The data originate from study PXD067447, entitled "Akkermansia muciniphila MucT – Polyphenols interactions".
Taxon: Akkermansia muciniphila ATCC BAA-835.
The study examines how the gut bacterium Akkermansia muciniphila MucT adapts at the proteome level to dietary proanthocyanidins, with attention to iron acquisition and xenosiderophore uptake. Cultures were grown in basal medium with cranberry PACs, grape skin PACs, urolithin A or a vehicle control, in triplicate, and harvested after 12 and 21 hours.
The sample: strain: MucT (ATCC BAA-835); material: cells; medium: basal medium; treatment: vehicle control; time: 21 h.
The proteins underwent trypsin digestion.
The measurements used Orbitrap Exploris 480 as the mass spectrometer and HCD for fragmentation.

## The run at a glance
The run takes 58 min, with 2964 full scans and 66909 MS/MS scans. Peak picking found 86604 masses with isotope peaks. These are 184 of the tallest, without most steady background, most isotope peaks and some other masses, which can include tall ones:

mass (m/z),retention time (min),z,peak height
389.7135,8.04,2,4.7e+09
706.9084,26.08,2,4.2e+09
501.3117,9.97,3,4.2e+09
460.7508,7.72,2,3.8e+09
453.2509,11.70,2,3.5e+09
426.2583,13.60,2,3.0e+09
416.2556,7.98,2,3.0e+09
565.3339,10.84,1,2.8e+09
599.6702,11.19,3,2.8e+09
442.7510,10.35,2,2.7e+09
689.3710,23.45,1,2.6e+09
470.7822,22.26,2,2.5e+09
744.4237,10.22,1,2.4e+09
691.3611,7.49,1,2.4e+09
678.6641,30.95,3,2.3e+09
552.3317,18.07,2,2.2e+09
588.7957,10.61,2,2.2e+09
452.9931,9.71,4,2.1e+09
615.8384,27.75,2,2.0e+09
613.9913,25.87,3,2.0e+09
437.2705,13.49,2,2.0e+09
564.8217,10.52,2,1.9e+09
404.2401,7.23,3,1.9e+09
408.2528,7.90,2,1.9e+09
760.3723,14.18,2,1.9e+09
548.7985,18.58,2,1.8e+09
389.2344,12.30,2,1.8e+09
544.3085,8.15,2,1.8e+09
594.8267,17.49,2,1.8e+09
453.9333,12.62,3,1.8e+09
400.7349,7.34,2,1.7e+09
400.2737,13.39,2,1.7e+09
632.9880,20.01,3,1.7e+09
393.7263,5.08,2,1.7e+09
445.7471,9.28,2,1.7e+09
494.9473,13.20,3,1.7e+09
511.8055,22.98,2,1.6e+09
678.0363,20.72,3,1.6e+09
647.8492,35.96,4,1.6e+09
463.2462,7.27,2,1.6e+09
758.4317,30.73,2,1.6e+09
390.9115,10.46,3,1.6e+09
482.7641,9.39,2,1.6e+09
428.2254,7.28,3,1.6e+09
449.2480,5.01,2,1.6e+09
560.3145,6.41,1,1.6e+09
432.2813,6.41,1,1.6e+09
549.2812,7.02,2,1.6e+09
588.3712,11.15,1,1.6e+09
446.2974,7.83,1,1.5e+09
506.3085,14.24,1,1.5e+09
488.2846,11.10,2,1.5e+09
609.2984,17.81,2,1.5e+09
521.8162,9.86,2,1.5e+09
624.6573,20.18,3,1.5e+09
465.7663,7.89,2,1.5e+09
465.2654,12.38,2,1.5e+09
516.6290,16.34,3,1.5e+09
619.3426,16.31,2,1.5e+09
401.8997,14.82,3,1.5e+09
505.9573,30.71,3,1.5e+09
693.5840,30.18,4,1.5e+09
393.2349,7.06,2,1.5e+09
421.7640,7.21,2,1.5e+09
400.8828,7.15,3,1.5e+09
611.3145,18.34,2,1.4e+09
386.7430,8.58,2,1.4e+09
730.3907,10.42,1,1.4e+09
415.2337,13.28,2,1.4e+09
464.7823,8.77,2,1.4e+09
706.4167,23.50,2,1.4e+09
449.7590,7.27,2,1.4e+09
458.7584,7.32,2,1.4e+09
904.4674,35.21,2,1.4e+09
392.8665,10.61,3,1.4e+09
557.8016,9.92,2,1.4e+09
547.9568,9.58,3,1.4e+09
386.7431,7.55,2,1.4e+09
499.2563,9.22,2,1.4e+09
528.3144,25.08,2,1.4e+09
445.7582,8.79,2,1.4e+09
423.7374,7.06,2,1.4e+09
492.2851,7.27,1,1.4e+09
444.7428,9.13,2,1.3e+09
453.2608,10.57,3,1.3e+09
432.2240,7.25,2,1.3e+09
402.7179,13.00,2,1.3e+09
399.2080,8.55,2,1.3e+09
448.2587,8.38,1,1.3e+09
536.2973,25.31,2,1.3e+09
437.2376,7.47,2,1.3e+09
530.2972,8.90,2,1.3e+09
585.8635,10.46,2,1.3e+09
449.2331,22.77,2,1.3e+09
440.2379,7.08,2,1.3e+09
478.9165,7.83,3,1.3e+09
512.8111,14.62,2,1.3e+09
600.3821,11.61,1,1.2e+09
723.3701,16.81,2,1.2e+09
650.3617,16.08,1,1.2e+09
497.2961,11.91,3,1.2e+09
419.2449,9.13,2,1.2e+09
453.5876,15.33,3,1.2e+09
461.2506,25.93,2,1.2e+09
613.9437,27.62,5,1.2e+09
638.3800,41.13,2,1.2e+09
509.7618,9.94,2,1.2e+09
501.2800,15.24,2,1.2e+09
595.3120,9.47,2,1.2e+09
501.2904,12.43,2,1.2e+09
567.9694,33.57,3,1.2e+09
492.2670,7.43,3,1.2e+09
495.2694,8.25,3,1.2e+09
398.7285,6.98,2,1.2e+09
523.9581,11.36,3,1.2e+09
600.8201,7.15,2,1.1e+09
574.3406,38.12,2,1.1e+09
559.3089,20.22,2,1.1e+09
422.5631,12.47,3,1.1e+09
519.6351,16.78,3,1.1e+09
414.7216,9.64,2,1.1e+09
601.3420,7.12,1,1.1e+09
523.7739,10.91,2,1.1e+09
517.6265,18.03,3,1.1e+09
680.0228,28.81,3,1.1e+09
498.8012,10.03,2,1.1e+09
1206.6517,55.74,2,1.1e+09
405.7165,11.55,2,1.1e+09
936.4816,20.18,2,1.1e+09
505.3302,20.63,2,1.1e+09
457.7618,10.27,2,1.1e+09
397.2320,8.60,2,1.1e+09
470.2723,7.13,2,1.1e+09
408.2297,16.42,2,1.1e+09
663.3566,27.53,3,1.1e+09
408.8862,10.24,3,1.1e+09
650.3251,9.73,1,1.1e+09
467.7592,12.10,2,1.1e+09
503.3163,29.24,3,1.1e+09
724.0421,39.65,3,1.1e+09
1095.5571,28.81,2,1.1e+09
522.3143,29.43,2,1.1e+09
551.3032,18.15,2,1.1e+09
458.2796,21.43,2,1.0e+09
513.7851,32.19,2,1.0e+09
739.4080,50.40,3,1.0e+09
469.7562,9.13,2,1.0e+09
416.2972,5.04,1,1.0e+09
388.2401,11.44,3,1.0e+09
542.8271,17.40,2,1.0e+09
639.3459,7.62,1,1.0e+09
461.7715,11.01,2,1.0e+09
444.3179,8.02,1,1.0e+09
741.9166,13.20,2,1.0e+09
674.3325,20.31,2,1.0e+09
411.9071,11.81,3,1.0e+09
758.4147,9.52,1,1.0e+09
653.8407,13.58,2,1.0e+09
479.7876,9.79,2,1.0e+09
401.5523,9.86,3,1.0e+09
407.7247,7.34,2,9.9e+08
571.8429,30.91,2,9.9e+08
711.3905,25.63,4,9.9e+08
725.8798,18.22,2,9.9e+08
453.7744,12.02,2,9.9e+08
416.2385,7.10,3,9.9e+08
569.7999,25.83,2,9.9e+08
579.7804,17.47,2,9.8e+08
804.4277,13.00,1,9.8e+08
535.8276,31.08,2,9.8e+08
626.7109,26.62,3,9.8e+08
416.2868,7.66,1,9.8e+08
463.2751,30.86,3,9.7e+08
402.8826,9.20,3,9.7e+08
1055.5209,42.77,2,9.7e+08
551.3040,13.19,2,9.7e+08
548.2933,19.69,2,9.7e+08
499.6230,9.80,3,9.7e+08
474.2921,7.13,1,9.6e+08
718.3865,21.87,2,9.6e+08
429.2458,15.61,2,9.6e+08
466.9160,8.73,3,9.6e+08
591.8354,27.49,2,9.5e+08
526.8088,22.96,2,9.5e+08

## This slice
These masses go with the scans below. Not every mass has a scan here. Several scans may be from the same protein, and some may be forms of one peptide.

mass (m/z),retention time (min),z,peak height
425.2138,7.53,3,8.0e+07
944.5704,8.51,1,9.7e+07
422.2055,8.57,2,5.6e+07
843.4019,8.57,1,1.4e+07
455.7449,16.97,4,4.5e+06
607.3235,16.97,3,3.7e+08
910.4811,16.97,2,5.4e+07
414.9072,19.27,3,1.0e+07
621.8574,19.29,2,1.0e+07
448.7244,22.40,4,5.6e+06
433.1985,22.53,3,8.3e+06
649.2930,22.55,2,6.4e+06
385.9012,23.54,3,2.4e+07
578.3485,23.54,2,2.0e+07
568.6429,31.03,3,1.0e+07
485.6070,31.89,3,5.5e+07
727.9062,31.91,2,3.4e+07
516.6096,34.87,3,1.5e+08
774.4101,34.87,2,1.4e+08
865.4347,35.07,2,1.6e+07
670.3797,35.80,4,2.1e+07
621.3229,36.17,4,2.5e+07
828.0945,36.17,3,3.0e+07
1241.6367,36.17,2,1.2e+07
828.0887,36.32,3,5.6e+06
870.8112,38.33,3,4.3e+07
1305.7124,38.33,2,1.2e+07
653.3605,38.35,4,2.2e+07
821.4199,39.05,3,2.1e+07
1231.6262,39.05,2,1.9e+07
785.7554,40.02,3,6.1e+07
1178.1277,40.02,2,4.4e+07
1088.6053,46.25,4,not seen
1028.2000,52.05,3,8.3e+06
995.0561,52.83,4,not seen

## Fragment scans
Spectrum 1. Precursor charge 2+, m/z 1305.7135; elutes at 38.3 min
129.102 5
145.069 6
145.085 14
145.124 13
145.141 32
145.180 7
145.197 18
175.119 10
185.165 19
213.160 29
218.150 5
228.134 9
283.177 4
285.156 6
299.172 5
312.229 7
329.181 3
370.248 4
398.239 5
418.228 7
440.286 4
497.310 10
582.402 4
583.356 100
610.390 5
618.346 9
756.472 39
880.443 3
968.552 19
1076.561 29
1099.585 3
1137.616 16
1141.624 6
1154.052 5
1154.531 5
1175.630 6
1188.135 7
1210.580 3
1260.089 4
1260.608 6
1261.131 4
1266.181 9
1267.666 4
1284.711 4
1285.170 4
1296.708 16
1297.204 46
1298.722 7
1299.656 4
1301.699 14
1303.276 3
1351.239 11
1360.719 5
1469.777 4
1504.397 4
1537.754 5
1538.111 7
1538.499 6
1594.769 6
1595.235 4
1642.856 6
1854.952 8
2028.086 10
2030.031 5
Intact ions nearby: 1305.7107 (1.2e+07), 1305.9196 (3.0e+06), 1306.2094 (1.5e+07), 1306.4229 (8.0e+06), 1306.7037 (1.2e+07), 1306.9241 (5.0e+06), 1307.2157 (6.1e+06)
Peak labels: 583.356 = b5, 1297.204 = precursor-NH3^2+, 756.472 = y7, 968.552 = y9, 1296.708 = precursor-H2O^2+, 175.119 = y1, 2028.086 = y19, 1854.952 = b17, 1642.856 = b15, 285.156 = int(AVN), 1141.624 = b10, 299.172 = int(NAL), 398.239 = int(VNAL), 1299.656 = y12, 1469.777 = y14
Best match: VRVLDGIKMEAVMAEPDAVNALIR (90%)

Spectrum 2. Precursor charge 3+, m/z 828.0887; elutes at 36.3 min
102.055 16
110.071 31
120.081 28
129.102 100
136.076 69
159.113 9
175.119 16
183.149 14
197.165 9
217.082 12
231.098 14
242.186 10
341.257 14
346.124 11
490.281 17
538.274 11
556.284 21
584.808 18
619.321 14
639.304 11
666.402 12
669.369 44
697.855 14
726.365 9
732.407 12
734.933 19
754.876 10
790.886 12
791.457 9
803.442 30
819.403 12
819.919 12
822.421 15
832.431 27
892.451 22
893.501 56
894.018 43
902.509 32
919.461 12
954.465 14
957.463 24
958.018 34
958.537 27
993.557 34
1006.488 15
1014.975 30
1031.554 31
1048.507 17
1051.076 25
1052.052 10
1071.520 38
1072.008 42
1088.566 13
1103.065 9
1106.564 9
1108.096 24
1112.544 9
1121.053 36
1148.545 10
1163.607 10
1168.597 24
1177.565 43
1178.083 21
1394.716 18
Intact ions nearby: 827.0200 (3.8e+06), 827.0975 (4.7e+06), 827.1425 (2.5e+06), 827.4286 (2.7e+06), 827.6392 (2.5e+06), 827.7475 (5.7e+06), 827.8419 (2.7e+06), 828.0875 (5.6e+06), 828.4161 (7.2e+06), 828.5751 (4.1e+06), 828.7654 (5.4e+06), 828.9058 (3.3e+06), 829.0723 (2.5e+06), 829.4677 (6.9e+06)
Peak labels: 1177.565 = y20^2+, 1071.520 = y18^2+, 1121.053 = y19^2+, 902.509 = y8, 110.071 = imm(H), 1031.554 = y9, 1014.975 = y17^2+, 803.442 = y7, 120.081 = imm(F), 1168.597 = y10, 957.463 = y16^2+, 584.808 = y10^2+, 1394.716 = y12, 490.281 = y4, 175.119 = y1, 102.055 = imm(E), 822.421 = precursor-NH3^3+, 697.855 = y12^2+, 341.257 = b3, 619.321 = y5, 1088.566 = b9, 790.886 = b13^2+, 732.407 = y6, 819.403 = y14^2+, 242.186 = b2, 754.876 = y13^2+, 726.365 = b12^2+, 1112.544 = y19-NH3^2+
Best match: KLVIDFEENPEHEVALEFAPR (90%)

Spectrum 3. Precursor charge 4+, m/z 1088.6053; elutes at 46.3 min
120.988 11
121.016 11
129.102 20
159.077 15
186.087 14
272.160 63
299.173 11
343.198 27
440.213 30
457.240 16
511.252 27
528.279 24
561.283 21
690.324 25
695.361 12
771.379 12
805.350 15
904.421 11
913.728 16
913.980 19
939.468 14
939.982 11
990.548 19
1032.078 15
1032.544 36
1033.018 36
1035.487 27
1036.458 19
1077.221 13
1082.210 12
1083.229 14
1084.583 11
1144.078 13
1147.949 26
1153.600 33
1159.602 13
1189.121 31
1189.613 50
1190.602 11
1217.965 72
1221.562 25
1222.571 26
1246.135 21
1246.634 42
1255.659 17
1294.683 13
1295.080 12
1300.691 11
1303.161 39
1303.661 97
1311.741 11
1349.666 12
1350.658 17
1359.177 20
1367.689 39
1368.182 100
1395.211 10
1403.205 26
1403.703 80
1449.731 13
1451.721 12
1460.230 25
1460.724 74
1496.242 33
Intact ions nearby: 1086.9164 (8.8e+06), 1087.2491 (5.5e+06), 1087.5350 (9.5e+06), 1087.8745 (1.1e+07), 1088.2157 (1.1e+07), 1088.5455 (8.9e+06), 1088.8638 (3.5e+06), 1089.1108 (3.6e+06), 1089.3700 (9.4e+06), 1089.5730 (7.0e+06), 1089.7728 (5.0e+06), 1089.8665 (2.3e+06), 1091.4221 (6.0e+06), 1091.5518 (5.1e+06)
Peak labels: none made
Best match: unidentified
Part of the spectrum fits: SALANAENNAELSVDTLVVKSVMVDEGPTMR (3+), giving 159.077 = b2, 272.160 = b3, 343.198 = b4, 457.240 = b5, 528.279 = b6, 561.283 = y5, 690.324 = y6, 805.350 = y7, 904.421 = y8, 1221.562 = y11

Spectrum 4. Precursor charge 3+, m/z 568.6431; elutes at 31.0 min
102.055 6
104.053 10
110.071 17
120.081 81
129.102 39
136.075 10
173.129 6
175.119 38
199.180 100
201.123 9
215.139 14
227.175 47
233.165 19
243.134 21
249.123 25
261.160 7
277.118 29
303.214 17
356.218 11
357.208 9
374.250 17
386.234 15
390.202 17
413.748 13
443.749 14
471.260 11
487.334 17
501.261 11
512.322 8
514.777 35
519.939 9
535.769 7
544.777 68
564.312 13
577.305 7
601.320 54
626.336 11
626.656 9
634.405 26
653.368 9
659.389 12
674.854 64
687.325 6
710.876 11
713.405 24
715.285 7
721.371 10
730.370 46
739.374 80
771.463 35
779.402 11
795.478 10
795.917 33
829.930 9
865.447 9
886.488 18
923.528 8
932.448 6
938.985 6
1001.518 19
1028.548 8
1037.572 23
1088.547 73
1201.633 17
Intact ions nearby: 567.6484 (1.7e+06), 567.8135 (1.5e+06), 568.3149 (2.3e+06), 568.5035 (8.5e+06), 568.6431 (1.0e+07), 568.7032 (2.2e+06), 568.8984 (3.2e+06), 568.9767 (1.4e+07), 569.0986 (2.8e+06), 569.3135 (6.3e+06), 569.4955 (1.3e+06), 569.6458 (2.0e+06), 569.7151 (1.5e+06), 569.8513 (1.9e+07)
Peak labels: 199.180 = a2, 120.081 = imm(F), 739.374 = y12^2+, 1088.547 = y9, 544.777 = y9^2+, 674.854 = y11^2+, 601.320 = y10^2+, 227.175 = b2, 730.370 = y12-H2O^2+, 175.119 = y1, 771.463 = y6, 795.917 = y13^2+, 277.118 = int(EF), 634.405 = y5, 249.123 = int(EF-CO), 243.134 = int(LE), 233.165 = int(FI-CO), 1001.518 = y8, 886.488 = y7, 303.214 = y2, 110.071 = imm(H), 390.202 = int(LEF), 1201.633 = y10, 374.250 = y3, 487.334 = y4, 386.234 = y6^2+, 215.139 = int(LE-CO), 443.749 = y7^2+, 501.261 = y8^2+, 356.218 = b3, 201.123 = int(IS), 261.160 = int(FI), 102.055 = imm(E), 173.129 = int(IS-CO)
Best match: ILEFISDDHFLAKR (99%)

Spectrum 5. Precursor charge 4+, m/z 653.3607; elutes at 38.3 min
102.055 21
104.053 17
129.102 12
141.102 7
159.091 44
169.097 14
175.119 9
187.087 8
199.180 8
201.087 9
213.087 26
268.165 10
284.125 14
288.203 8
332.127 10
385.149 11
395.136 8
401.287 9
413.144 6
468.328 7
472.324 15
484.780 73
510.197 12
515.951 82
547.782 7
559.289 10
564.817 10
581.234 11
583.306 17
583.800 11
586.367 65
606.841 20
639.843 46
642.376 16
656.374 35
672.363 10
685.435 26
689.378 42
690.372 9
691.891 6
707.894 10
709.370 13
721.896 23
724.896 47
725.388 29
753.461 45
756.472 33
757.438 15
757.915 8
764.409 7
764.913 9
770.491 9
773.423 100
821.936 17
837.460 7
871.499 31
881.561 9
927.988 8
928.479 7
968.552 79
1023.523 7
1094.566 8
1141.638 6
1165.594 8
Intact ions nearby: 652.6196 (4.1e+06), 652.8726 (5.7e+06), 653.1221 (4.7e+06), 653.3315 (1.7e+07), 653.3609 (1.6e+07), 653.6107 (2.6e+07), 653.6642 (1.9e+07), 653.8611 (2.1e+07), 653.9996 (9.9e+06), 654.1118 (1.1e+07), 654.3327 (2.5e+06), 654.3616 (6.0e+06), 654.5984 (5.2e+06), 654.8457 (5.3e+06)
The same neutral mass as scan 1, in a different charge state and at about the same time. The peaks in common include scan 1's b10, y1, y7 and y9.
Peak labels: 968.552 = y9, 484.780 = y9^2+, 586.367 = y5, 753.461 = b7, 656.374 = b12^2+, 756.472 = y7, 871.499 = y8, 213.087 = int(PD), 685.435 = y6, 721.896 = b13^2+, 102.055 = imm(E), 606.841 = b11^2+, 821.936 = b15^2+, 104.053 = imm(M), 472.324 = y4, 284.125 = int(PDA), 332.127 = int(MEA), 401.287 = y3, 201.087 = int(EA), 881.561 = b8, 175.119 = y1, 288.203 = y2, 468.328 = b4, 1141.638 = b10
Best match: VRVLDGIKMEAVMAEPDAVNALIR (99%)

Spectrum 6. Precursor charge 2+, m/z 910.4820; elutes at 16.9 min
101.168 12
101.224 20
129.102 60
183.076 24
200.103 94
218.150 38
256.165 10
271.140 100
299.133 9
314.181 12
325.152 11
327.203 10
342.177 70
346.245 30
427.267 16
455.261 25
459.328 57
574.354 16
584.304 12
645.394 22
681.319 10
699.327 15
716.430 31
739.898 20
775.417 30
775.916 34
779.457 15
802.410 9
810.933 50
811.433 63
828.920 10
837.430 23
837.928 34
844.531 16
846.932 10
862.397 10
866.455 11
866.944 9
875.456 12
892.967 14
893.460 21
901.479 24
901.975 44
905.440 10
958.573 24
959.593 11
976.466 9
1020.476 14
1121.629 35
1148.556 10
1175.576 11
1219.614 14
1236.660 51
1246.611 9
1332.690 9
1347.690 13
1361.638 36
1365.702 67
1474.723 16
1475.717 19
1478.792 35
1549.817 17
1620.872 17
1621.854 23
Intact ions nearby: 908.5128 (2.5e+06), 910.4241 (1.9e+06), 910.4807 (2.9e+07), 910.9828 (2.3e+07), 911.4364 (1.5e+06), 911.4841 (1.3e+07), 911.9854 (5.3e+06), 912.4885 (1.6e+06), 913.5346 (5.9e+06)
Peak labels: 271.140 = b3, 200.103 = b2, 342.177 = b4, 1365.702 = y12, 811.433 = y15^2+ M+1, 129.102 = y1-H2O, 459.328 = y4, 1236.660 = y11, 810.933 = y15^2+, 901.975 = precursor-NH3^2+, 218.150 = y2, 1361.638 = b13, 1478.792 = y13, 1121.629 = y10, 837.928 = b16^2+ M+1, 775.916 = y14^2+ M+1, 716.430 = y7, 346.245 = y3, 775.417 = y14^2+, 455.261 = b5, 958.573 = y9, 901.479 = precursor-H2O^2+, 183.076 = b2-NH3, 837.430 = b16^2+, 645.394 = y6, 739.898 = y13^2+, 1475.717 = b14 M+1, 1620.872 = y15, 1549.817 = y14, 574.354 = y5, 427.267 = a5, 1474.723 = b14, 844.531 = y8, 699.327 = b7, 1219.614 = y11-NH3, 1347.690 = y12-H2O, 314.181 = a4, 584.304 = b6, 1175.576 = b11, 325.152 = b4-NH3, 866.455 = y16-NH3^2+, 828.920 = b16-NH3^2+, 256.165 = int(AAL), 862.397 = b8, 681.319 = b13^2+, 1246.611 = b12, 802.410 = y15-NH3^2+
Best match: AQAALEDYNKAADLKAK (99%)

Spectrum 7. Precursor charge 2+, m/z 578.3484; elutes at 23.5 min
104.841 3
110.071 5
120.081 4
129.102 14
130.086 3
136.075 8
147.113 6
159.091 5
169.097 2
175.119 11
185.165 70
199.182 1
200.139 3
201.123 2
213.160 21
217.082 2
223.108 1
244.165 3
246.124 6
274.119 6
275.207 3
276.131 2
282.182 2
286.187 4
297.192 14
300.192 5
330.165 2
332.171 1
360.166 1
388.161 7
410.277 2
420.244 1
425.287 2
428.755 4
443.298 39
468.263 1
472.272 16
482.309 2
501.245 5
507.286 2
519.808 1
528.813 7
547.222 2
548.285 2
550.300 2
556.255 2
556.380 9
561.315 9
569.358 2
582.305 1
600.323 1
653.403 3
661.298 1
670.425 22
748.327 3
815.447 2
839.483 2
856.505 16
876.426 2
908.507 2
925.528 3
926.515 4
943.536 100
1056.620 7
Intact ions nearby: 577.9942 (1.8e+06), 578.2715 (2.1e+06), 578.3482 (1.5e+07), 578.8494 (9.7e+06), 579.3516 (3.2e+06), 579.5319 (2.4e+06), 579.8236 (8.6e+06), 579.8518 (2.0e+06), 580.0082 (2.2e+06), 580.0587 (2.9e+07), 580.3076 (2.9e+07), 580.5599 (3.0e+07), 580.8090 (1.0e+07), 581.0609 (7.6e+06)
Peak labels: 943.536 = y8, 185.165 = a2, 443.298 = y4, 670.425 = y6, 213.160 = b2, 856.505 = y7, 472.272 = y8^2+, 297.192 = int(PAK), 129.102 = y1-H2O, 556.380 = y5, 388.161 = int(SWN), 1056.620 = y9, 528.813 = y9^2+, 274.119 = int(SW), 246.124 = int(SW-CO), 147.113 = y1, 501.245 = int(ISWN), 159.091 = imm(W), 300.192 = b3, 926.515 = y8-NH3, 428.755 = y7^2+, 200.139 = int(AK), 925.528 = y8-H2O, 275.207 = y2, 653.403 = y6-NH3, 130.086 = y1-NH3, 201.123 = int(IS), 410.277 = int(LPAK), 169.097 = int(PA), 425.287 = y4-H2O, 839.483 = y7-NH3, 282.182 = b3-H2O, 519.808 = y9-H2O^2+, 468.263 = b4-H2O, 582.305 = b5-H2O, 420.244 = y7-NH3^2+
Best match: VISWNLPAKK (99%)

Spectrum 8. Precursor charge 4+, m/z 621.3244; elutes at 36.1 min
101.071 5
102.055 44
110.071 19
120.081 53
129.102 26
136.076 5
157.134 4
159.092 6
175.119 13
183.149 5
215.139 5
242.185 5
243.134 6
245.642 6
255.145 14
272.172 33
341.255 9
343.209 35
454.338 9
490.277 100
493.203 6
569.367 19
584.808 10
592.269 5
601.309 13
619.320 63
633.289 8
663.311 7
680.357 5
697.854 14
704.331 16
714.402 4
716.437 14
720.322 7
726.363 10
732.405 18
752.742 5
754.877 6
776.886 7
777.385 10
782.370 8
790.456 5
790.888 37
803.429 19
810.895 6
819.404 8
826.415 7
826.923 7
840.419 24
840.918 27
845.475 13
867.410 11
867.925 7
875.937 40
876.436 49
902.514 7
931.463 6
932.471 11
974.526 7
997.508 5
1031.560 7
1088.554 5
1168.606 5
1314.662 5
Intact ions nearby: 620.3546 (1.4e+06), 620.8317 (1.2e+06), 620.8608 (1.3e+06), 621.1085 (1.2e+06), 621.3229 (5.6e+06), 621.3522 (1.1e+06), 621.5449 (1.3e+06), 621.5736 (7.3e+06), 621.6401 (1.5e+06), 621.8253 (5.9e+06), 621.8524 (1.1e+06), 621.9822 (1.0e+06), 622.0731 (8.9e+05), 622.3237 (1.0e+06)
The same neutral mass as scan 2, in a different charge state and at about the same time. Recurring here: scan 2's y7, y8, y9, y10, y10^2+, y12^2+, y13^2+ and y14^2+.
Peak labels: 490.277 = y4, 619.320 = y5, 120.081 = imm(F), 876.436 = b15^2+ M+1, 102.055 = imm(E), 875.937 = b15^2+, 790.888 = b13^2+, 343.209 = y3, 272.172 = y2, 840.918 = b14^2+ M+1, 840.419 = b14^2+, 803.429 = y7, 569.367 = b5, 110.071 = imm(H), 732.405 = y6, 255.145 = y2-NH3, 716.437 = b6, 697.854 = y12^2+, 601.309 = y5-H2O, 845.475 = b7, 175.119 = y1, 867.410 = b15-NH3^2+, 932.471 = b16^2+, 726.363 = b12^2+, 584.808 = y10^2+, 454.338 = b4, 341.255 = b3, 819.404 = y14^2+, 782.370 = b13-NH3^2+, 974.526 = b8, 1031.560 = y9, 663.311 = int(PEHEVA), 902.514 = y8, 493.203 = int(PEHE), 245.642 = y4^2+, 754.877 = y13^2+, 243.134 = int(LE), 810.895 = y14-NH3^2+, 215.139 = int(LE-CO), 1088.554 = b9, 1314.662 = b11, 1168.606 = y10, 242.185 = b2, 592.269 = int(PEHEV), 714.402 = y6-H2O
Best match: KLVIDFEENPEHEVALEFAPR (99%)

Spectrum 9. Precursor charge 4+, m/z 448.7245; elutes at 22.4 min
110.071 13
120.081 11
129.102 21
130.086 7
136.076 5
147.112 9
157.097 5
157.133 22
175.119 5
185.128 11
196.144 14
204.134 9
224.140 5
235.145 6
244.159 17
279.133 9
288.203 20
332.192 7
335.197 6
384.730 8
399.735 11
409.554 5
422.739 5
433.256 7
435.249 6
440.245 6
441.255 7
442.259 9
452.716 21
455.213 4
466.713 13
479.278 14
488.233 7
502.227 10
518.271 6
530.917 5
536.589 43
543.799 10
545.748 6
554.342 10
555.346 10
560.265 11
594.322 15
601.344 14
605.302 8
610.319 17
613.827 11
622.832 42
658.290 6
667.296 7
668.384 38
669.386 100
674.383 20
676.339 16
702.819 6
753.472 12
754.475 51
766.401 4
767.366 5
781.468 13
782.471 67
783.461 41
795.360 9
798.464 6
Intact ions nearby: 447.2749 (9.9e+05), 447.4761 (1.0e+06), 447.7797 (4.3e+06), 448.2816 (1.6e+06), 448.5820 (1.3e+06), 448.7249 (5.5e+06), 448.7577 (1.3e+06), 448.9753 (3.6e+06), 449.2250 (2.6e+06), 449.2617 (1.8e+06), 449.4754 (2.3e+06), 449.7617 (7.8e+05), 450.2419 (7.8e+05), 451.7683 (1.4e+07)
Peak labels: 536.589 = y14^3+, 157.133 = a2, 129.102 = y1-H2O, 676.339 = y7, 110.071 = imm(H), 560.265 = y15^3+, 185.128 = b2, 120.081 = imm(F), 204.134 = y2, 147.112 = y1, 605.302 = y6, 130.086 = y1-NH3, 332.192 = y4, 518.271 = y5, 136.076 = imm(Y)
Best match: IAPGRYC[+71.0371]FHASWGAGK (65%)

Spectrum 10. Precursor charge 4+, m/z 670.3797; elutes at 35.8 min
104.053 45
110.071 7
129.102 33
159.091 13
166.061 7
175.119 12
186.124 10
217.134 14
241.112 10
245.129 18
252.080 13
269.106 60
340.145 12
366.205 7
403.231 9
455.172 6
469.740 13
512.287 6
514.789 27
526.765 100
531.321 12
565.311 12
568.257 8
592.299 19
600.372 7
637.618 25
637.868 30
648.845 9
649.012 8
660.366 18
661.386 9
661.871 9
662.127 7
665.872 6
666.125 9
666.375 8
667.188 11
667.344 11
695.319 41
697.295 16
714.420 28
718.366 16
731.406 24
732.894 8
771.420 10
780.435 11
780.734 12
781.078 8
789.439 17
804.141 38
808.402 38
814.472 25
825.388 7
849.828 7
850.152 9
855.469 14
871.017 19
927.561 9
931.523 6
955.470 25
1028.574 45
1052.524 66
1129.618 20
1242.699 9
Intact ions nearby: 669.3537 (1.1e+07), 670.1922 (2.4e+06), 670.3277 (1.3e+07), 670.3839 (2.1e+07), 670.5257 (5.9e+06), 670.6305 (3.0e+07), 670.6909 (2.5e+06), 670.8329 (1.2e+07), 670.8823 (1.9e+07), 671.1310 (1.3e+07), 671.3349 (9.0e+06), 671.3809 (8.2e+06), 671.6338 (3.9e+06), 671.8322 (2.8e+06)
Peak labels: 269.106 = b2, 104.053 = imm(M), 1028.574 = y9, 804.141 = y22^3+, 637.868 = y23^4+ M+1, 714.420 = y13^2+, 514.789 = y9^2+, 814.472 = y15^2+, 637.618 = y23^4+, 731.406 = y6, 1129.618 = y10, 871.017 = y16^2+, 660.366 = y5, 697.295 = b6, 469.740 = b8^2+, 175.119 = y1, 340.145 = b3, 531.321 = y4, 565.311 = y10^2+, 186.124 = int(GK), 241.112 = a2, 1242.699 = y11, 403.231 = y3, 927.561 = y17^2+, 666.125 = precursor-NH3^4+, 666.375 = precursor-NH3^4+ M+1, 568.257 = b5, 849.828 = y23^3+, 366.205 = y6^2+, 825.388 = b7, 110.071 = imm(H), 455.172 = b4, 931.523 = y8, 665.872 = precursor-H2O^4+
Best match: MHADLEKLLSLGKITPSLAEKLDR (99%)
Probable co-eluting peptide: VGMPFICGPYAGK (2+), giving 695.319 = y7, 808.402 = y8, 955.470 = y9, 1052.524 = y10

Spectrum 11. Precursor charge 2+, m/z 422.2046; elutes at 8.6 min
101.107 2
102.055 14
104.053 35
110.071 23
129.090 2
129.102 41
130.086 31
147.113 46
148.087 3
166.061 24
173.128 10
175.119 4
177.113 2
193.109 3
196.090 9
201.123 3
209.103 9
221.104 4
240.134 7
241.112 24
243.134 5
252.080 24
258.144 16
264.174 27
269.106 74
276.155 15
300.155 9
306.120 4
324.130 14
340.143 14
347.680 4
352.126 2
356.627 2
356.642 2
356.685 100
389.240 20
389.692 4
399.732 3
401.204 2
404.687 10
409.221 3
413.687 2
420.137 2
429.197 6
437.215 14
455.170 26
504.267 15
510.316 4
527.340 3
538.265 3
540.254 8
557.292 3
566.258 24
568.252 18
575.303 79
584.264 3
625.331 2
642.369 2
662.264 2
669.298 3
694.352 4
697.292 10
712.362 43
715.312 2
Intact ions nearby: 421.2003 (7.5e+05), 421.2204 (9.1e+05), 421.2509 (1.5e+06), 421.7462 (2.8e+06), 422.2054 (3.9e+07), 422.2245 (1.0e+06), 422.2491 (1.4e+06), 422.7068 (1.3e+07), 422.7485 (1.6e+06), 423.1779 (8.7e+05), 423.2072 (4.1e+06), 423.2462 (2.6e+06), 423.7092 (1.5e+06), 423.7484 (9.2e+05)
Relative to scan 10, the neutral mass is about 1835.10 Da lighter. Shared peaks include scan 10's b2, b3, b4, b5 and b6.
Peak labels: 356.685 = y6^2+, 575.303 = y5, 269.106 = b2, 147.113 = y1, 712.362 = y6, 129.102 = y1-H2O, 104.053 = imm(M), 130.086 = y1-NH3, 455.170 = b4, 241.112 = a2, 110.071 = imm(H), 389.240 = y3, 568.252 = b5, 258.144 = y2-H2O, 276.155 = y2, 504.267 = y4, 324.130 = int(HAD), 437.215 = int(HADL), 102.055 = imm(E), 340.143 = b3, 697.292 = b6, 300.155 = int(ADL), 209.103 = int(HA), 429.197 = int(ADLE), 243.134 = int(LE), 347.680 = y6-H2O^2+, 694.352 = y6-H2O, 557.292 = y5-H2O, 669.298 = a6, 413.687 = precursor-NH3^2+, 101.107 = imm(K)
Best match: MHADLEK (99%)

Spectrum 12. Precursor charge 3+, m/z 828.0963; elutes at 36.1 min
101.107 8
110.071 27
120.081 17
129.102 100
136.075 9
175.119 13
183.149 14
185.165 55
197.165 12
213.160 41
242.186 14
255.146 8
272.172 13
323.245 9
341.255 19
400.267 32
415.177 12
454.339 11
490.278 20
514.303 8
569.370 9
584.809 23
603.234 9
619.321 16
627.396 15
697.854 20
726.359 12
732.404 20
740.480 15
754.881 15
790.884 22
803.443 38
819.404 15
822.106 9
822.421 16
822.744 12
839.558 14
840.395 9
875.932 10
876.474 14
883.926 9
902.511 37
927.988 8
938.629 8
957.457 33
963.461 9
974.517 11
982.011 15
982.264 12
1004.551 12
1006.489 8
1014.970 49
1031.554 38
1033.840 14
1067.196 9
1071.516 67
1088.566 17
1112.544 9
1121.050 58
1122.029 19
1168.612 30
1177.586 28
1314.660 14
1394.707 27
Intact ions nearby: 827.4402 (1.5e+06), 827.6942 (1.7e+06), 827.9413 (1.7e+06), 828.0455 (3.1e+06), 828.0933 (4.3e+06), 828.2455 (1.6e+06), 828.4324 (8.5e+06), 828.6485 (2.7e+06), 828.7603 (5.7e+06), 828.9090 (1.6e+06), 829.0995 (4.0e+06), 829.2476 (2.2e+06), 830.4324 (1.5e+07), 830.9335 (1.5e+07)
The same neutral mass as scan 8, at another charge and at about the same time. Recurring here: that scan's y7, y8, y9, y10, y10^2+, y12^2+, y13^2+ and y14^2+.
Peak labels: 1071.516 = y18^2+, 1121.050 = y19^2+, 185.165 = int(LV-CO), 1014.970 = y17^2+, 213.160 = int(LV), 803.443 = y7, 1031.554 = y9, 902.511 = y8, 957.457 = y16^2+, 1168.612 = y10, 1177.586 = y20^2+, 110.071 = imm(H), 1394.707 = y12, 584.809 = y10^2+, 790.884 = b13^2+, 697.854 = y12^2+, 732.404 = y6, 490.278 = y4, 341.255 = b3, 120.081 = imm(F), 1088.566 = b9, 619.321 = y5, 822.421 = precursor-NH3^3+, 819.404 = y14^2+, 754.881 = y13^2+, 1314.660 = b11, 242.186 = b2, 272.172 = y2, 175.119 = y1, 726.359 = b12^2+, 454.339 = b4, 974.517 = b8, 875.932 = b15^2+, 883.926 = y15^2+, 323.245 = b3-H2O, 569.370 = b5, 1112.544 = y19-NH3^2+, 255.146 = y2-NH3, 101.107 = a1
Best match: KLVIDFEENPEHEVALEFAPR (99%)

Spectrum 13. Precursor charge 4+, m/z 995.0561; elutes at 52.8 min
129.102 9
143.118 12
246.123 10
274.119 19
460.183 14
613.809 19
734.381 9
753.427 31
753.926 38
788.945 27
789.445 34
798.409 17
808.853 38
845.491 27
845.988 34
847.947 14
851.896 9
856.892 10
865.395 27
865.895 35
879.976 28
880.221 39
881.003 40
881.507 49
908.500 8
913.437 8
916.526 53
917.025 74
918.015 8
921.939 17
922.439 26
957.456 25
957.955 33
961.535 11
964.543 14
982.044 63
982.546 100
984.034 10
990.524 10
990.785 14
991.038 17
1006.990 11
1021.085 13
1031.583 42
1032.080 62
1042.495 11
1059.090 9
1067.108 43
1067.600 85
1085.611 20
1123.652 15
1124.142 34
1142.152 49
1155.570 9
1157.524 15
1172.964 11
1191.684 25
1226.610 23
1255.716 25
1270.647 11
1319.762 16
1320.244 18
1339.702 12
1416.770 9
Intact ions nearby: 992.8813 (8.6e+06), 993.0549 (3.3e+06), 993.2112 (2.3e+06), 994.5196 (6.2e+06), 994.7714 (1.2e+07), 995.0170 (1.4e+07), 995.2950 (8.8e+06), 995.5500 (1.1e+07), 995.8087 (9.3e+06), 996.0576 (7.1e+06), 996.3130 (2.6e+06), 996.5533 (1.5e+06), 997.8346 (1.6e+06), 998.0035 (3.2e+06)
Peak labels: 982.546 = b28^3+, 1142.152 = y21^2+, 1191.684 = y22^2+, 1255.716 = y23^2+, 1226.610 = b13, 1085.611 = y20^2+, 613.809 = b13^2+, 991.038 = precursor-NH3^4+ M+1, 798.409 = b16^2+, 1319.762 = y24^2+, 990.785 = precursor-NH3^4+, 964.543 = y18^2+, 847.947 = b17^2+, 1021.085 = y19^2+, 1339.702 = b14, 143.118 = a2, 1042.495 = b11, 961.535 = y9, 734.381 = b15^2+, 129.102 = y1-H2O, 1155.570 = b12, 1416.770 = b27^2+
Best match: AVDADVRNGGSLALQQVLELAVLRDDLIASLKNTEAAK (90%)

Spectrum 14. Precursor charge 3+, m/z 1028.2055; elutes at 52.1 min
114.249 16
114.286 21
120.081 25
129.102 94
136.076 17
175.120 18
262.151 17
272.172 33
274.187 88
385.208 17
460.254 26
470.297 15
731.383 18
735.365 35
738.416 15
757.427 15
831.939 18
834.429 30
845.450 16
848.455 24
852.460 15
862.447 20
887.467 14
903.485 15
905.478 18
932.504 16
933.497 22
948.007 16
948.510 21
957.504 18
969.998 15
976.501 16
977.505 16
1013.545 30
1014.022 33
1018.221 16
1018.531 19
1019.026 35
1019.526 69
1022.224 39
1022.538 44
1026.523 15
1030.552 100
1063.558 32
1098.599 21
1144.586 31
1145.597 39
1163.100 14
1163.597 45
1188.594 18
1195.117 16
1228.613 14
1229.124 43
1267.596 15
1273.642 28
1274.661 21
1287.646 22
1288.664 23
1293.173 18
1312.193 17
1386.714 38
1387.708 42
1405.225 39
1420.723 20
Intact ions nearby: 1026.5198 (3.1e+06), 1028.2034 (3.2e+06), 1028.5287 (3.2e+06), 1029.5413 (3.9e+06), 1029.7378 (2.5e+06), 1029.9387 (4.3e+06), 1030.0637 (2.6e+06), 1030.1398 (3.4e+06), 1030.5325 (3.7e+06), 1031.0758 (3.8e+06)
Peak labels: 274.187 = y2, 1163.597 = y22^2+, 1022.538 = precursor-NH3^3+, 1229.124 = y23^2+, 1387.708 = b13, 1405.225 = b27^2+, 1022.224 = precursor-H2O^3+, 1014.022 = y19^2+, 1063.558 = y20^2+, 460.254 = y4, 848.455 = y16^2+, 948.510 = y18^2+, 175.120 = y1, 957.504 = b9, 1293.173 = y24^2+, 385.208 = b4, 1312.193 = b25^2+, 1026.523 = b20-NH3^2+, 757.427 = b7
Best match: VLDGIKMEAVMAEPDAVN[+0.9840]ALIRAVDADVR (70%)

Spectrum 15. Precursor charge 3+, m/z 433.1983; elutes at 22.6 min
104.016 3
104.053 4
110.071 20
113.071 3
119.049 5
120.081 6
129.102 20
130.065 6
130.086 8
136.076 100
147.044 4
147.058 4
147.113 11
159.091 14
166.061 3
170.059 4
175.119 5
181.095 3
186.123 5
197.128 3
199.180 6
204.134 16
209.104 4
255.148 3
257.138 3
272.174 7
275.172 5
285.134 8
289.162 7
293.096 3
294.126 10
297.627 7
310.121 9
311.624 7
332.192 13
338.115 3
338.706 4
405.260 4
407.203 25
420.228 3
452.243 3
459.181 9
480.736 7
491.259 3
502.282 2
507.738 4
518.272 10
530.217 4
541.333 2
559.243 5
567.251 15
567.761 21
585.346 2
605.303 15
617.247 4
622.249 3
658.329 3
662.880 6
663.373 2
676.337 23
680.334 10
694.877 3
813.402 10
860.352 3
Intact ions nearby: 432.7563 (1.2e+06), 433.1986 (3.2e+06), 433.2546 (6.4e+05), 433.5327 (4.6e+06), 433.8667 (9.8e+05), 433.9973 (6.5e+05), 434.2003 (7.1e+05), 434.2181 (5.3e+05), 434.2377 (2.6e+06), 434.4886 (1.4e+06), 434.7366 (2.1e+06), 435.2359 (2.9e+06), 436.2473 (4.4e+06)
Peak labels: 136.076 = imm(Y), 407.203 = y8^2+, 676.337 = y7, 567.761 = y10^2+, 110.071 = imm(H), 129.102 = y1-H2O, 204.134 = y2, 605.303 = y6, 159.091 = imm(W), 332.192 = y4, 147.113 = y1, 518.272 = y5, 813.402 = y8, 459.181 = int(C[+71.0371]FH), 310.121 = a2, 130.086 = y1-NH3, 285.134 = int(FH), 480.736 = y9^2+, 311.624 = b4^2+, 120.081 = imm(F), 559.243 = y10-NH3^2+, 186.123 = y2-H2O, 275.172 = y3, 209.104 = int(HA), 530.217 = int(C[+71.0371]FHA), 338.115 = b2, 257.138 = int(FH-CO), 622.249 = b4, 658.329 = y7-H2O
Best match: YC[+71.0371]FHASWGAGK (90%)

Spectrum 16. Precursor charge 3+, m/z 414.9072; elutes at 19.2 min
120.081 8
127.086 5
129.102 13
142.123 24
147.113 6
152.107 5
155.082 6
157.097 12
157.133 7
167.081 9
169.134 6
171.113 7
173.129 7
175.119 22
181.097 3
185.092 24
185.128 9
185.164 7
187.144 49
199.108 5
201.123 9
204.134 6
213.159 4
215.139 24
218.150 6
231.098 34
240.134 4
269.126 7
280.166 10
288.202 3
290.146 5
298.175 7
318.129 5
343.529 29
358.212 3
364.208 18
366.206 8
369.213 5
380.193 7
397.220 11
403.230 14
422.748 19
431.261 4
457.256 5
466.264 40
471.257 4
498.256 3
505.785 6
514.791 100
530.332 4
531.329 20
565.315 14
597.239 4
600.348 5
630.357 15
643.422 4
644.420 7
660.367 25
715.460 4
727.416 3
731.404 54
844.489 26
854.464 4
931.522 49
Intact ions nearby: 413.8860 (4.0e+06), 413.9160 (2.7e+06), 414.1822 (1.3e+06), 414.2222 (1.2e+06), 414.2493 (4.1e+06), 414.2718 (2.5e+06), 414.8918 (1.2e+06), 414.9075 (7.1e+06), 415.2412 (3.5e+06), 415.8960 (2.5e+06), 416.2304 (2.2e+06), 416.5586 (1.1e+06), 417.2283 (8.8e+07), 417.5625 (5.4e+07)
Compared with scan 10, the neutral mass is about 1435.79 Da lighter. The peaks in common include that scan's y3, y4, y5, y6, y6^2+, y8, y9^2+ and y10^2+.
Peak labels: 514.791 = y9^2+, 731.404 = y6, 187.144 = a2, 931.522 = y8, 466.264 = y8^2+, 343.529 = y9^3+, 844.489 = y7, 660.367 = y5, 185.092 = int(PS), 215.139 = b2, 175.119 = y1, 531.329 = y4, 422.748 = y7^2+, 403.230 = y3, 565.315 = y10^2+, 157.097 = int(PS-CO), 280.166 = int(PSL-H2O), 167.081 = int(PS-H2O), 185.128 = int(LA), 201.123 = int(SL), 366.206 = y6^2+, 298.175 = int(PSL), 157.133 = int(LA-CO), 171.113 = int(TP-CO), 173.129 = int(SL-CO), 505.785 = y9-H2O^2+, 369.213 = int(PSLA), 457.256 = y8-H2O^2+, 290.146 = y2, 199.108 = int(TP), 498.256 = int(PSLAE), 181.097 = int(TP-H2O)
Best match: ITPSLAEKLDR (99%)

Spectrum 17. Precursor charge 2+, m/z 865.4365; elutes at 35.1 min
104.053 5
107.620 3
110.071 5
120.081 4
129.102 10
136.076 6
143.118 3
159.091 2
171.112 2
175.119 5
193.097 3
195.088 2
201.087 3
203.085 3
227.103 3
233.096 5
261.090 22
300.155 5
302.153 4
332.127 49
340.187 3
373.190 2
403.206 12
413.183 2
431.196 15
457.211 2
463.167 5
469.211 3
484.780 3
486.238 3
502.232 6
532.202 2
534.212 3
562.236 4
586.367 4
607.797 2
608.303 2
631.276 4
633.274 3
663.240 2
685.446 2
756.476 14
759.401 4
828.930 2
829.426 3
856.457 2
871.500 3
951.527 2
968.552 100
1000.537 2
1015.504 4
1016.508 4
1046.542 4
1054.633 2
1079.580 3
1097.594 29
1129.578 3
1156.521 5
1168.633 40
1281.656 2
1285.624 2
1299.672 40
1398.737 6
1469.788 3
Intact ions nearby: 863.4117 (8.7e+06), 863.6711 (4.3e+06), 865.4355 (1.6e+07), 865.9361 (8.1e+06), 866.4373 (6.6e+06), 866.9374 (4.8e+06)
Against scan 1, the neutral mass is about 880.55 Da lighter. The peaks in common include scan 1's y1, y7, y9, y12 and y14.
Peak labels: 968.552 = y9, 332.127 = b3, 1168.633 = y11, 1299.672 = y12, 1097.594 = y10, 261.090 = b2, 431.196 = b4, 756.476 = y7, 1398.737 = y13, 104.053 = imm(M), 175.119 = y1, 300.155 = int(EAV), 233.096 = a2, 562.236 = b5, 302.153 = int(AVM), 586.367 = y5, 227.103 = int(EP), 633.274 = b6, 1079.580 = y10-H2O, 201.087 = int(EA), 484.780 = y9^2+, 1469.788 = y14, 143.118 = int(AV-CO), 871.500 = y8, 203.085 = int(MA), 171.112 = int(AV), 373.190 = int(AVMA), 951.527 = y9-NH3, 413.183 = b4-H2O, 1281.656 = y12-H2O
Best match: MEAVMAEPDAVNALIR (99%)

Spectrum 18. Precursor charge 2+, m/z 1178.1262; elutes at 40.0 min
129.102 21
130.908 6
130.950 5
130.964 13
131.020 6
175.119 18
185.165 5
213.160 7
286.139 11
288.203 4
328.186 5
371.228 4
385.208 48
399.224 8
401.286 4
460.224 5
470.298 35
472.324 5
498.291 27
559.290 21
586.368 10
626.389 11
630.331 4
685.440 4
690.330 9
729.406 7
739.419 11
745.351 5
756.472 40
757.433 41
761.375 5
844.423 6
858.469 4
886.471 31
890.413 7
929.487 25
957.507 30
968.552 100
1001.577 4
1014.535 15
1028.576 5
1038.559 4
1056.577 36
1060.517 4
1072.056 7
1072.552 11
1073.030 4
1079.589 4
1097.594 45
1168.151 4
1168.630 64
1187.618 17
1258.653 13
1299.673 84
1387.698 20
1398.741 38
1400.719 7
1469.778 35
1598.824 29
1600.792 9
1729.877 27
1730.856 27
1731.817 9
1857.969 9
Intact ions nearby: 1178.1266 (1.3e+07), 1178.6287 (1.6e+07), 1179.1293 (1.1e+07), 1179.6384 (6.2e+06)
Relative to scan 1, this peptide measures about 255.17 Da lighter. Shared peaks include that scan's y1, y7, y9, y12 and y14. Moved by the same mass: that scan's b5 to 328.186 (b3 here), b15 to 1387.698 (b13 here).
Peak labels: 968.552 = y9, 1299.673 = y12, 1168.630 = y11, 385.208 = b4, 1097.594 = y10, 757.433 = b7, 756.472 = y7, 1398.741 = y13, 1056.577 = b10, 1469.778 = y14, 470.298 = a5, 886.471 = b8, 957.507 = b9, 1598.824 = y15, 498.291 = b5, 929.487 = y17^2+, 1387.698 = b13, 175.119 = y1, 1187.618 = b11, 1014.535 = y19^2+, 1258.653 = b12, 739.419 = b7-H2O, 1072.552 = y20^2+ M+1, 626.389 = b6, 286.139 = int(LDG), 586.368 = y5, 1857.969 = y17, 399.224 = int(LDGI), 213.160 = b2, 1072.056 = y20^2+, 460.224 = int(KMEA), 328.186 = b3, 185.165 = a2, 472.324 = y4, 1028.576 = a10, 685.440 = y6, 1038.559 = b10-H2O, 288.203 = y2, 401.286 = y3, 1079.589 = y10-H2O, 858.469 = a8
Best match: VLDGIKMEAVMAEPDAVNALIR (99%)

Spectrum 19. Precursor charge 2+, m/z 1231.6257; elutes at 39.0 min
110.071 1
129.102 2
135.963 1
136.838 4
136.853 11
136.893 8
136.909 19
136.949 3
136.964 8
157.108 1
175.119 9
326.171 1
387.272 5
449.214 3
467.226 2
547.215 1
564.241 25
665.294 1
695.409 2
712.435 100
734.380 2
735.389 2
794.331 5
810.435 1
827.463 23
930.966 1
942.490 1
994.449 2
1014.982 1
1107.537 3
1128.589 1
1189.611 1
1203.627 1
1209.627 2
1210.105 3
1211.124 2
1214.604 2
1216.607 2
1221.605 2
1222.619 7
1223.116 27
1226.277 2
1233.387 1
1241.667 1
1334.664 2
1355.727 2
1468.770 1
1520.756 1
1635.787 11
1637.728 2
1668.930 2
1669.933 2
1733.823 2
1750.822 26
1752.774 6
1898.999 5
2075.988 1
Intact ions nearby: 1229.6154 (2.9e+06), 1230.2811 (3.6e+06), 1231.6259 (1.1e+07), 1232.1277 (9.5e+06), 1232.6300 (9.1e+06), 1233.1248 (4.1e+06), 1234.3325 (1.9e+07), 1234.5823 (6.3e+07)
Peak labels: 712.435 = y6, 1223.116 = precursor-NH3^2+, 1750.822 = b15, 564.241 = b4, 827.463 = y7, 1635.787 = b14, 175.119 = y1, 1222.619 = precursor-H2O^2+, 387.272 = y3, 794.331 = b6, 1898.999 = y17, 449.214 = b3, 1107.537 = b9, 1334.664 = b11, 1669.933 = y15 M+1, 994.449 = b8, 695.409 = y6-NH3, 1355.727 = y12, 1668.930 = y15, 942.490 = y8, 157.108 = y1-H2O, 1241.667 = y11, 1128.589 = y10, 810.435 = y7-NH3, 1520.756 = b13, 326.171 = int(PVE), 547.215 = b4-NH3, 2075.988 = b18, 665.294 = b5
Best match: RYEDTESLINLSVDDPVELVR (99%)

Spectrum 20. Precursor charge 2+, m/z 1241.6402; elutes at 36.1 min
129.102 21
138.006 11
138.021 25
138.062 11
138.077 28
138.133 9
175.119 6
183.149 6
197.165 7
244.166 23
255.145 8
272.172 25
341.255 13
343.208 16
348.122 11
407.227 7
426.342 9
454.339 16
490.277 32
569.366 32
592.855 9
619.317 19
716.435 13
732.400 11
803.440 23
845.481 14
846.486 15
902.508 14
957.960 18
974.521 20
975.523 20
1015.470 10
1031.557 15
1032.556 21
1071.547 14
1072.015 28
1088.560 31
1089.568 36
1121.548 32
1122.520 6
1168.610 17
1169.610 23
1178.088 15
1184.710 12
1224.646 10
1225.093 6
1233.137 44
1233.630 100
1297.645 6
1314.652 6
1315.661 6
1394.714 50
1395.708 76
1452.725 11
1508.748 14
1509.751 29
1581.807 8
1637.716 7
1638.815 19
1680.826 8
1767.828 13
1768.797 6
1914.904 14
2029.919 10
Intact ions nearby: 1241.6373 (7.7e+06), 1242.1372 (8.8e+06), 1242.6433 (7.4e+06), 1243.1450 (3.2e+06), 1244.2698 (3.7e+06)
The same neutral mass as scan 12, in a different charge state and at about the same time. The peaks in common include that scan's y4, y5, y6, y7, y8, y9, y10 and y12.
Peak labels: 1395.708 = y12 M+1, 1394.714 = y12, 1089.568 = b9 M+1, 490.277 = y4, 569.366 = b5, 1088.560 = b9, 272.172 = y2, 1169.610 = y10 M+1, 803.440 = y7, 975.523 = b8 M+1, 974.521 = b8, 619.317 = y5, 1168.610 = y10, 454.339 = b4, 343.208 = y3, 1031.557 = y9, 846.486 = b7 M+1, 1508.748 = y13, 845.481 = b7, 902.508 = y8, 341.255 = b3, 716.435 = b6, 732.400 = y6, 426.342 = a4, 255.145 = y2-NH3, 1297.645 = y11, 1315.661 = b11 M+1, 175.119 = y1, 1314.652 = b11
Best match: KLVIDFEENPEHEVALEFAPR (99%)

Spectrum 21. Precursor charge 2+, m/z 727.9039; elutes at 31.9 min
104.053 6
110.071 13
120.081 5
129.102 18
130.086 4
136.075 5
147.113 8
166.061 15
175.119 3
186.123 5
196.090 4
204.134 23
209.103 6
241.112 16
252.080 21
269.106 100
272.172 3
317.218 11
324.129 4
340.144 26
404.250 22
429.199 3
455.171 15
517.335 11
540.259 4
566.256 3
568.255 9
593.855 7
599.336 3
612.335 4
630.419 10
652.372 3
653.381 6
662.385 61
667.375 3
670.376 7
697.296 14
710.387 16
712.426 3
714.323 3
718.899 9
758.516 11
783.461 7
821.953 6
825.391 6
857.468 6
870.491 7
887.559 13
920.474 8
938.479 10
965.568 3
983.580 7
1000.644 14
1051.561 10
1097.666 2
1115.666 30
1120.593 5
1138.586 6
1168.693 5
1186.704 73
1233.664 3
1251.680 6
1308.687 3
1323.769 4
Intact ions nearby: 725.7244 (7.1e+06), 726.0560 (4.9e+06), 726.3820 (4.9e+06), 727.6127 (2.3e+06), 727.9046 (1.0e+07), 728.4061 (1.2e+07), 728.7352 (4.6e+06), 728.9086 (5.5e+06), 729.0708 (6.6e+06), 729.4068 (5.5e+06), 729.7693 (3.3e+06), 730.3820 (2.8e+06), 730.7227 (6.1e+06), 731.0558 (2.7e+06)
Against scan 11, this peptide measures about 611.40 Da heavier. Recurring here: scan 11's b2, b3, b4, b5, b6 and y1. Moved by the same mass: scan 11's y2 to 887.559 (y8 here), y3 to 1000.644 (y9 here), y4 to 1115.666 (y10 here), y5 to 1186.704 (y11 here), y6 to 1323.769 (y12 here).
Peak labels: 269.106 = b2, 1186.704 = y11, 662.385 = y12^2+, 1115.666 = y10, 340.144 = b3, 204.134 = y2, 404.250 = y4, 129.102 = y1-H2O, 241.112 = a2, 455.171 = b4, 697.296 = b6, 1000.644 = y9, 110.071 = imm(H), 887.559 = y8, 517.335 = y5, 758.516 = y7, 317.218 = y3, 1051.561 = b9, 630.419 = y6, 938.479 = b8, 568.255 = b5, 718.899 = precursor-H2O^2+, 920.474 = b8-H2O, 147.113 = y1, 593.855 = y11^2+, 1138.586 = b10, 653.381 = y12-H2O^2+, 104.053 = imm(M), 825.391 = b7, 1251.680 = b11, 209.103 = int(HA), 186.123 = y2-H2O, 1168.693 = y11-H2O, 1323.769 = y12, 540.259 = a5, 324.129 = int(HAD), 130.086 = y1-NH3, 1233.664 = b11-H2O, 429.199 = int(ADLE), 1308.687 = b12, 1097.666 = y10-H2O
Best match: MHADLEKLLSLGK (99%)

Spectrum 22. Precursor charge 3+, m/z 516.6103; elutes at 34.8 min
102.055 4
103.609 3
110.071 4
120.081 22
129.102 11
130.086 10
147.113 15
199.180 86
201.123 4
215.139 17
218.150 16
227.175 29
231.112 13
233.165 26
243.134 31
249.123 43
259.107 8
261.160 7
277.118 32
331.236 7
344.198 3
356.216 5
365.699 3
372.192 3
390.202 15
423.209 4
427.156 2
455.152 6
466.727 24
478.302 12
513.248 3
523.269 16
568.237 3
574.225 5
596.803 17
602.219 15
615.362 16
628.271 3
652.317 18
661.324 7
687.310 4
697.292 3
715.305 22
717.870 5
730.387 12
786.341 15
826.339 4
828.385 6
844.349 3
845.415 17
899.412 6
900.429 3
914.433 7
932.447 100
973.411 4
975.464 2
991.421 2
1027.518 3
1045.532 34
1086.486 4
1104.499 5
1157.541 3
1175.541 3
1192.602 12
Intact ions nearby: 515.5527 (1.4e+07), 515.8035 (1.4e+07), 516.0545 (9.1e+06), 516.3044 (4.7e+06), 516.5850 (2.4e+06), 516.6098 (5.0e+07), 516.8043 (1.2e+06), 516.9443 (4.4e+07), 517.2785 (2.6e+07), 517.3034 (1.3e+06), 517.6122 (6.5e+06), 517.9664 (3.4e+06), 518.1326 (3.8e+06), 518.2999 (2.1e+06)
Compared with scan 4, the neutral mass is about 156.10 Da lighter. Shared peaks include scan 4's b2 and b3. Shifted by that mass: scan 4's y2 to 147.113 (y1 here), y3 to 218.150 (y2 here), y4 to 331.236 (y3 here), y5 to 478.302 (y4 here), y6 to 615.362 (y5 here).
Peak labels: 932.447 = y8, 199.180 = a2, 249.123 = int(EF-CO), 1045.532 = y9, 277.118 = int(EF), 243.134 = int(LE), 227.175 = b2, 233.165 = int(FI-CO), 466.727 = y8^2+, 120.081 = imm(F), 652.317 = y11-H2O^2+, 845.415 = y7, 215.139 = int(LE-CO), 596.803 = y10^2+, 218.150 = y2, 615.362 = y5, 523.269 = y9^2+, 147.113 = y1, 390.202 = int(LEF), 1192.602 = y10, 478.302 = y4, 730.387 = y6, 129.102 = y1-H2O, 130.086 = y1-NH3, 259.107 = int(EF-H2O), 261.160 = int(FI), 331.236 = y3, 661.324 = y11^2+, 914.433 = y8-H2O, 455.152 = int(SDDH), 828.385 = y7-NH3, 356.216 = b3, 717.870 = y12^2+, 102.055 = imm(E), 201.123 = y2-NH3, 423.209 = y7^2+, 110.071 = imm(H), 372.192 = int(LEF-H2O), 365.699 = y6^2+, 1027.518 = y9-H2O, 513.248 = int(DHFL)
Best match: ILEFISDDHFLAK (99%)

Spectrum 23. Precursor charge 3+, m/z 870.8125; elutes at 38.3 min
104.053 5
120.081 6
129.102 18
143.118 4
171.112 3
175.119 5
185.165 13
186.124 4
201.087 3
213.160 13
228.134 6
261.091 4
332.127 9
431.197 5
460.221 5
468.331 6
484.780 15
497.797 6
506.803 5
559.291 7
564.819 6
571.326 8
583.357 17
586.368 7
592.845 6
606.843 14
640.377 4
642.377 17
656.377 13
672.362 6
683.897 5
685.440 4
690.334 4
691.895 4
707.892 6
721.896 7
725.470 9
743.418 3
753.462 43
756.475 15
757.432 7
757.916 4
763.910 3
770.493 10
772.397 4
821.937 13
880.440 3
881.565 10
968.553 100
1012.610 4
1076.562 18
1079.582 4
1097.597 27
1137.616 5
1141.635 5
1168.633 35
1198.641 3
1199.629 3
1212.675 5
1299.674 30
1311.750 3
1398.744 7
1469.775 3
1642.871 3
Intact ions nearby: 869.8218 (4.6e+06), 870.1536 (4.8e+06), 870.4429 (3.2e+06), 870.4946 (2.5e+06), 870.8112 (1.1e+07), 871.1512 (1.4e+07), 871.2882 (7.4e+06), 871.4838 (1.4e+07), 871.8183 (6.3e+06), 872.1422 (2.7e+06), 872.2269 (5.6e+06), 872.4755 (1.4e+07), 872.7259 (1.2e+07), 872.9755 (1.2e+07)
Same neutral mass as scan 5, in a different charge state and at about the same time. Recurring here: scan 5's b13^2+, b15^2+, y1, y5, y6, y7, y9 and y9^2+.
Peak labels: 968.553 = y9, 753.462 = b7, 1168.633 = y11, 1299.674 = y12, 1097.597 = y10, 583.357 = b5, 756.475 = y7, 484.780 = y9^2+, 606.843 = b11^2+, 185.165 = int(VL-CO), 821.937 = b15^2+, 213.160 = int(VL), 656.377 = b12^2+, 881.565 = b8, 332.127 = int(MEA), 725.470 = a7, 571.326 = b10^2+, 586.368 = y5, 1398.744 = y13, 721.896 = b13^2+, 497.797 = b9-H2O^2+, 120.081 = b2-NH3^2+, 468.331 = b4, 506.803 = b9^2+, 175.119 = y1, 1212.675 = b11, 460.221 = int(KMEA), 104.053 = imm(M), 1141.635 = b10, 431.197 = int(MEAV), 143.118 = int(GI-CO), 685.440 = y6, 640.377 = b6, 261.091 = int(ME), 1079.582 = y10-H2O, 1469.775 = y14, 1311.750 = b12, 1642.871 = b15, 171.112 = int(GI), 201.087 = int(EA)
Best match: VRVLDGIKMEAVMAEPDAVNALIR (99%)

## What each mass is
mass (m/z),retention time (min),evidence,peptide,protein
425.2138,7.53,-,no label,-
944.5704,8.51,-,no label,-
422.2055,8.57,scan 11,MHADLEK,GreA/GreB family elongation factor (B2UNZ9)
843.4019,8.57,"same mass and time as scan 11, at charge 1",MHADLEK,GreA/GreB family elongation factor (B2UNZ9)
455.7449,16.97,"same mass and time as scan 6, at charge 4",AQAALEDYNKAADLKAK,GreA/GreB family elongation factor (B2UNZ9)
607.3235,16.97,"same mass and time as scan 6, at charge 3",AQAALEDYNKAADLKAK,GreA/GreB family elongation factor (B2UNZ9)
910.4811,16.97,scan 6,AQAALEDYNKAADLKAK,GreA/GreB family elongation factor (B2UNZ9)
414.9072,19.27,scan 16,ITPSLAEKLDR,GreA/GreB family elongation factor (B2UNZ9)
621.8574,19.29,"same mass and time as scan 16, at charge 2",ITPSLAEKLDR,GreA/GreB family elongation factor (B2UNZ9)
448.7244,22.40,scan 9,IAPGRYC[+71.0371]FHASWGAGK (uncertain),"GreA/GreB family elongation factor (B2UNZ9), if the peptide is right"
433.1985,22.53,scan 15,YC[+71.0371]FHASWGAGK,GreA/GreB family elongation factor (B2UNZ9)
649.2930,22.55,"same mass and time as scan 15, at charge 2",YC[+71.0371]FHASWGAGK,GreA/GreB family elongation factor (B2UNZ9)
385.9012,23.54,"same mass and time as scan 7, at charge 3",VISWNLPAKK,GreA/GreB family elongation factor (B2UNZ9)
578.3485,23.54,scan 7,VISWNLPAKK,GreA/GreB family elongation factor (B2UNZ9)
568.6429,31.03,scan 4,ILEFISDDHFLAKR,GreA/GreB family elongation factor (B2UNZ9)
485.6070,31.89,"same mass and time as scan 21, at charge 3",MHADLEKLLSLGK,GreA/GreB family elongation factor (B2UNZ9)
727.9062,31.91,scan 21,MHADLEKLLSLGK,GreA/GreB family elongation factor (B2UNZ9)
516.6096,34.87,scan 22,ILEFISDDHFLAK,GreA/GreB family elongation factor (B2UNZ9)
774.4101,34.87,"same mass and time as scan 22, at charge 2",ILEFISDDHFLAK,GreA/GreB family elongation factor (B2UNZ9)
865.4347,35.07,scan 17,MEAVMAEPDAVNALIR,GreA/GreB family elongation factor (B2UNZ9)
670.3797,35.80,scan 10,MHADLEKLLSLGKITPSLAEKLDR,GreA/GreB family elongation factor (B2UNZ9)
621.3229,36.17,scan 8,KLVIDFEENPEHEVALEFAPR,GreA/GreB family elongation factor (B2UNZ9)
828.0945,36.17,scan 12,KLVIDFEENPEHEVALEFAPR,GreA/GreB family elongation factor (B2UNZ9)
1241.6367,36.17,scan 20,KLVIDFEENPEHEVALEFAPR,GreA/GreB family elongation factor (B2UNZ9)
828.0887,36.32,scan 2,KLVIDFEENPEHEVALEFAPR,GreA/GreB family elongation factor (B2UNZ9)
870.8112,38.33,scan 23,VRVLDGIKMEAVMAEPDAVNALIR,GreA/GreB family elongation factor (B2UNZ9)
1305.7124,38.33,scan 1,VRVLDGIKMEAVMAEPDAVNALIR,GreA/GreB family elongation factor (B2UNZ9)
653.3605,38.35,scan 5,VRVLDGIKMEAVMAEPDAVNALIR,GreA/GreB family elongation factor (B2UNZ9)
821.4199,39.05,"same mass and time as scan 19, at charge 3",RYEDTESLINLSVDDPVELVR,GreA/GreB family elongation factor (B2UNZ9)
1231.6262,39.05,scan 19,RYEDTESLINLSVDDPVELVR,GreA/GreB family elongation factor (B2UNZ9)
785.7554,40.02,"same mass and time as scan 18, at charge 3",VLDGIKMEAVMAEPDAVNALIR,GreA/GreB family elongation factor (B2UNZ9)
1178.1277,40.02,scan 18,VLDGIKMEAVMAEPDAVNALIR,GreA/GreB family elongation factor (B2UNZ9)
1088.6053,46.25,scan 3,no label,-
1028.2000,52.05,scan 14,VLDGIKMEAVMAEPDAVN[+0.9840]ALIRAVDADVR (uncertain),"GreA/GreB family elongation factor (B2UNZ9), if the peptide is right"
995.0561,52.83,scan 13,AVDADVRNGGSLALQQVLELAVLRDDLIASLKNTEAAK,GreA/GreB family elongation factor (B2UNZ9)

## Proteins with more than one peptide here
- Scans 1, 2, 4, 5, 6, 7, 8, 10, 11, 12, 13, 15, 16, 17, 18, 19, 20, 21, 22 and 23: 15 peptides of GreA/GreB family elongation factor (Amuc_0531, B2UNZ9). These scans cover residues 1-24, 30-104 and 170-248 of its 615 residues. Scans 9 and 14 may belong here too.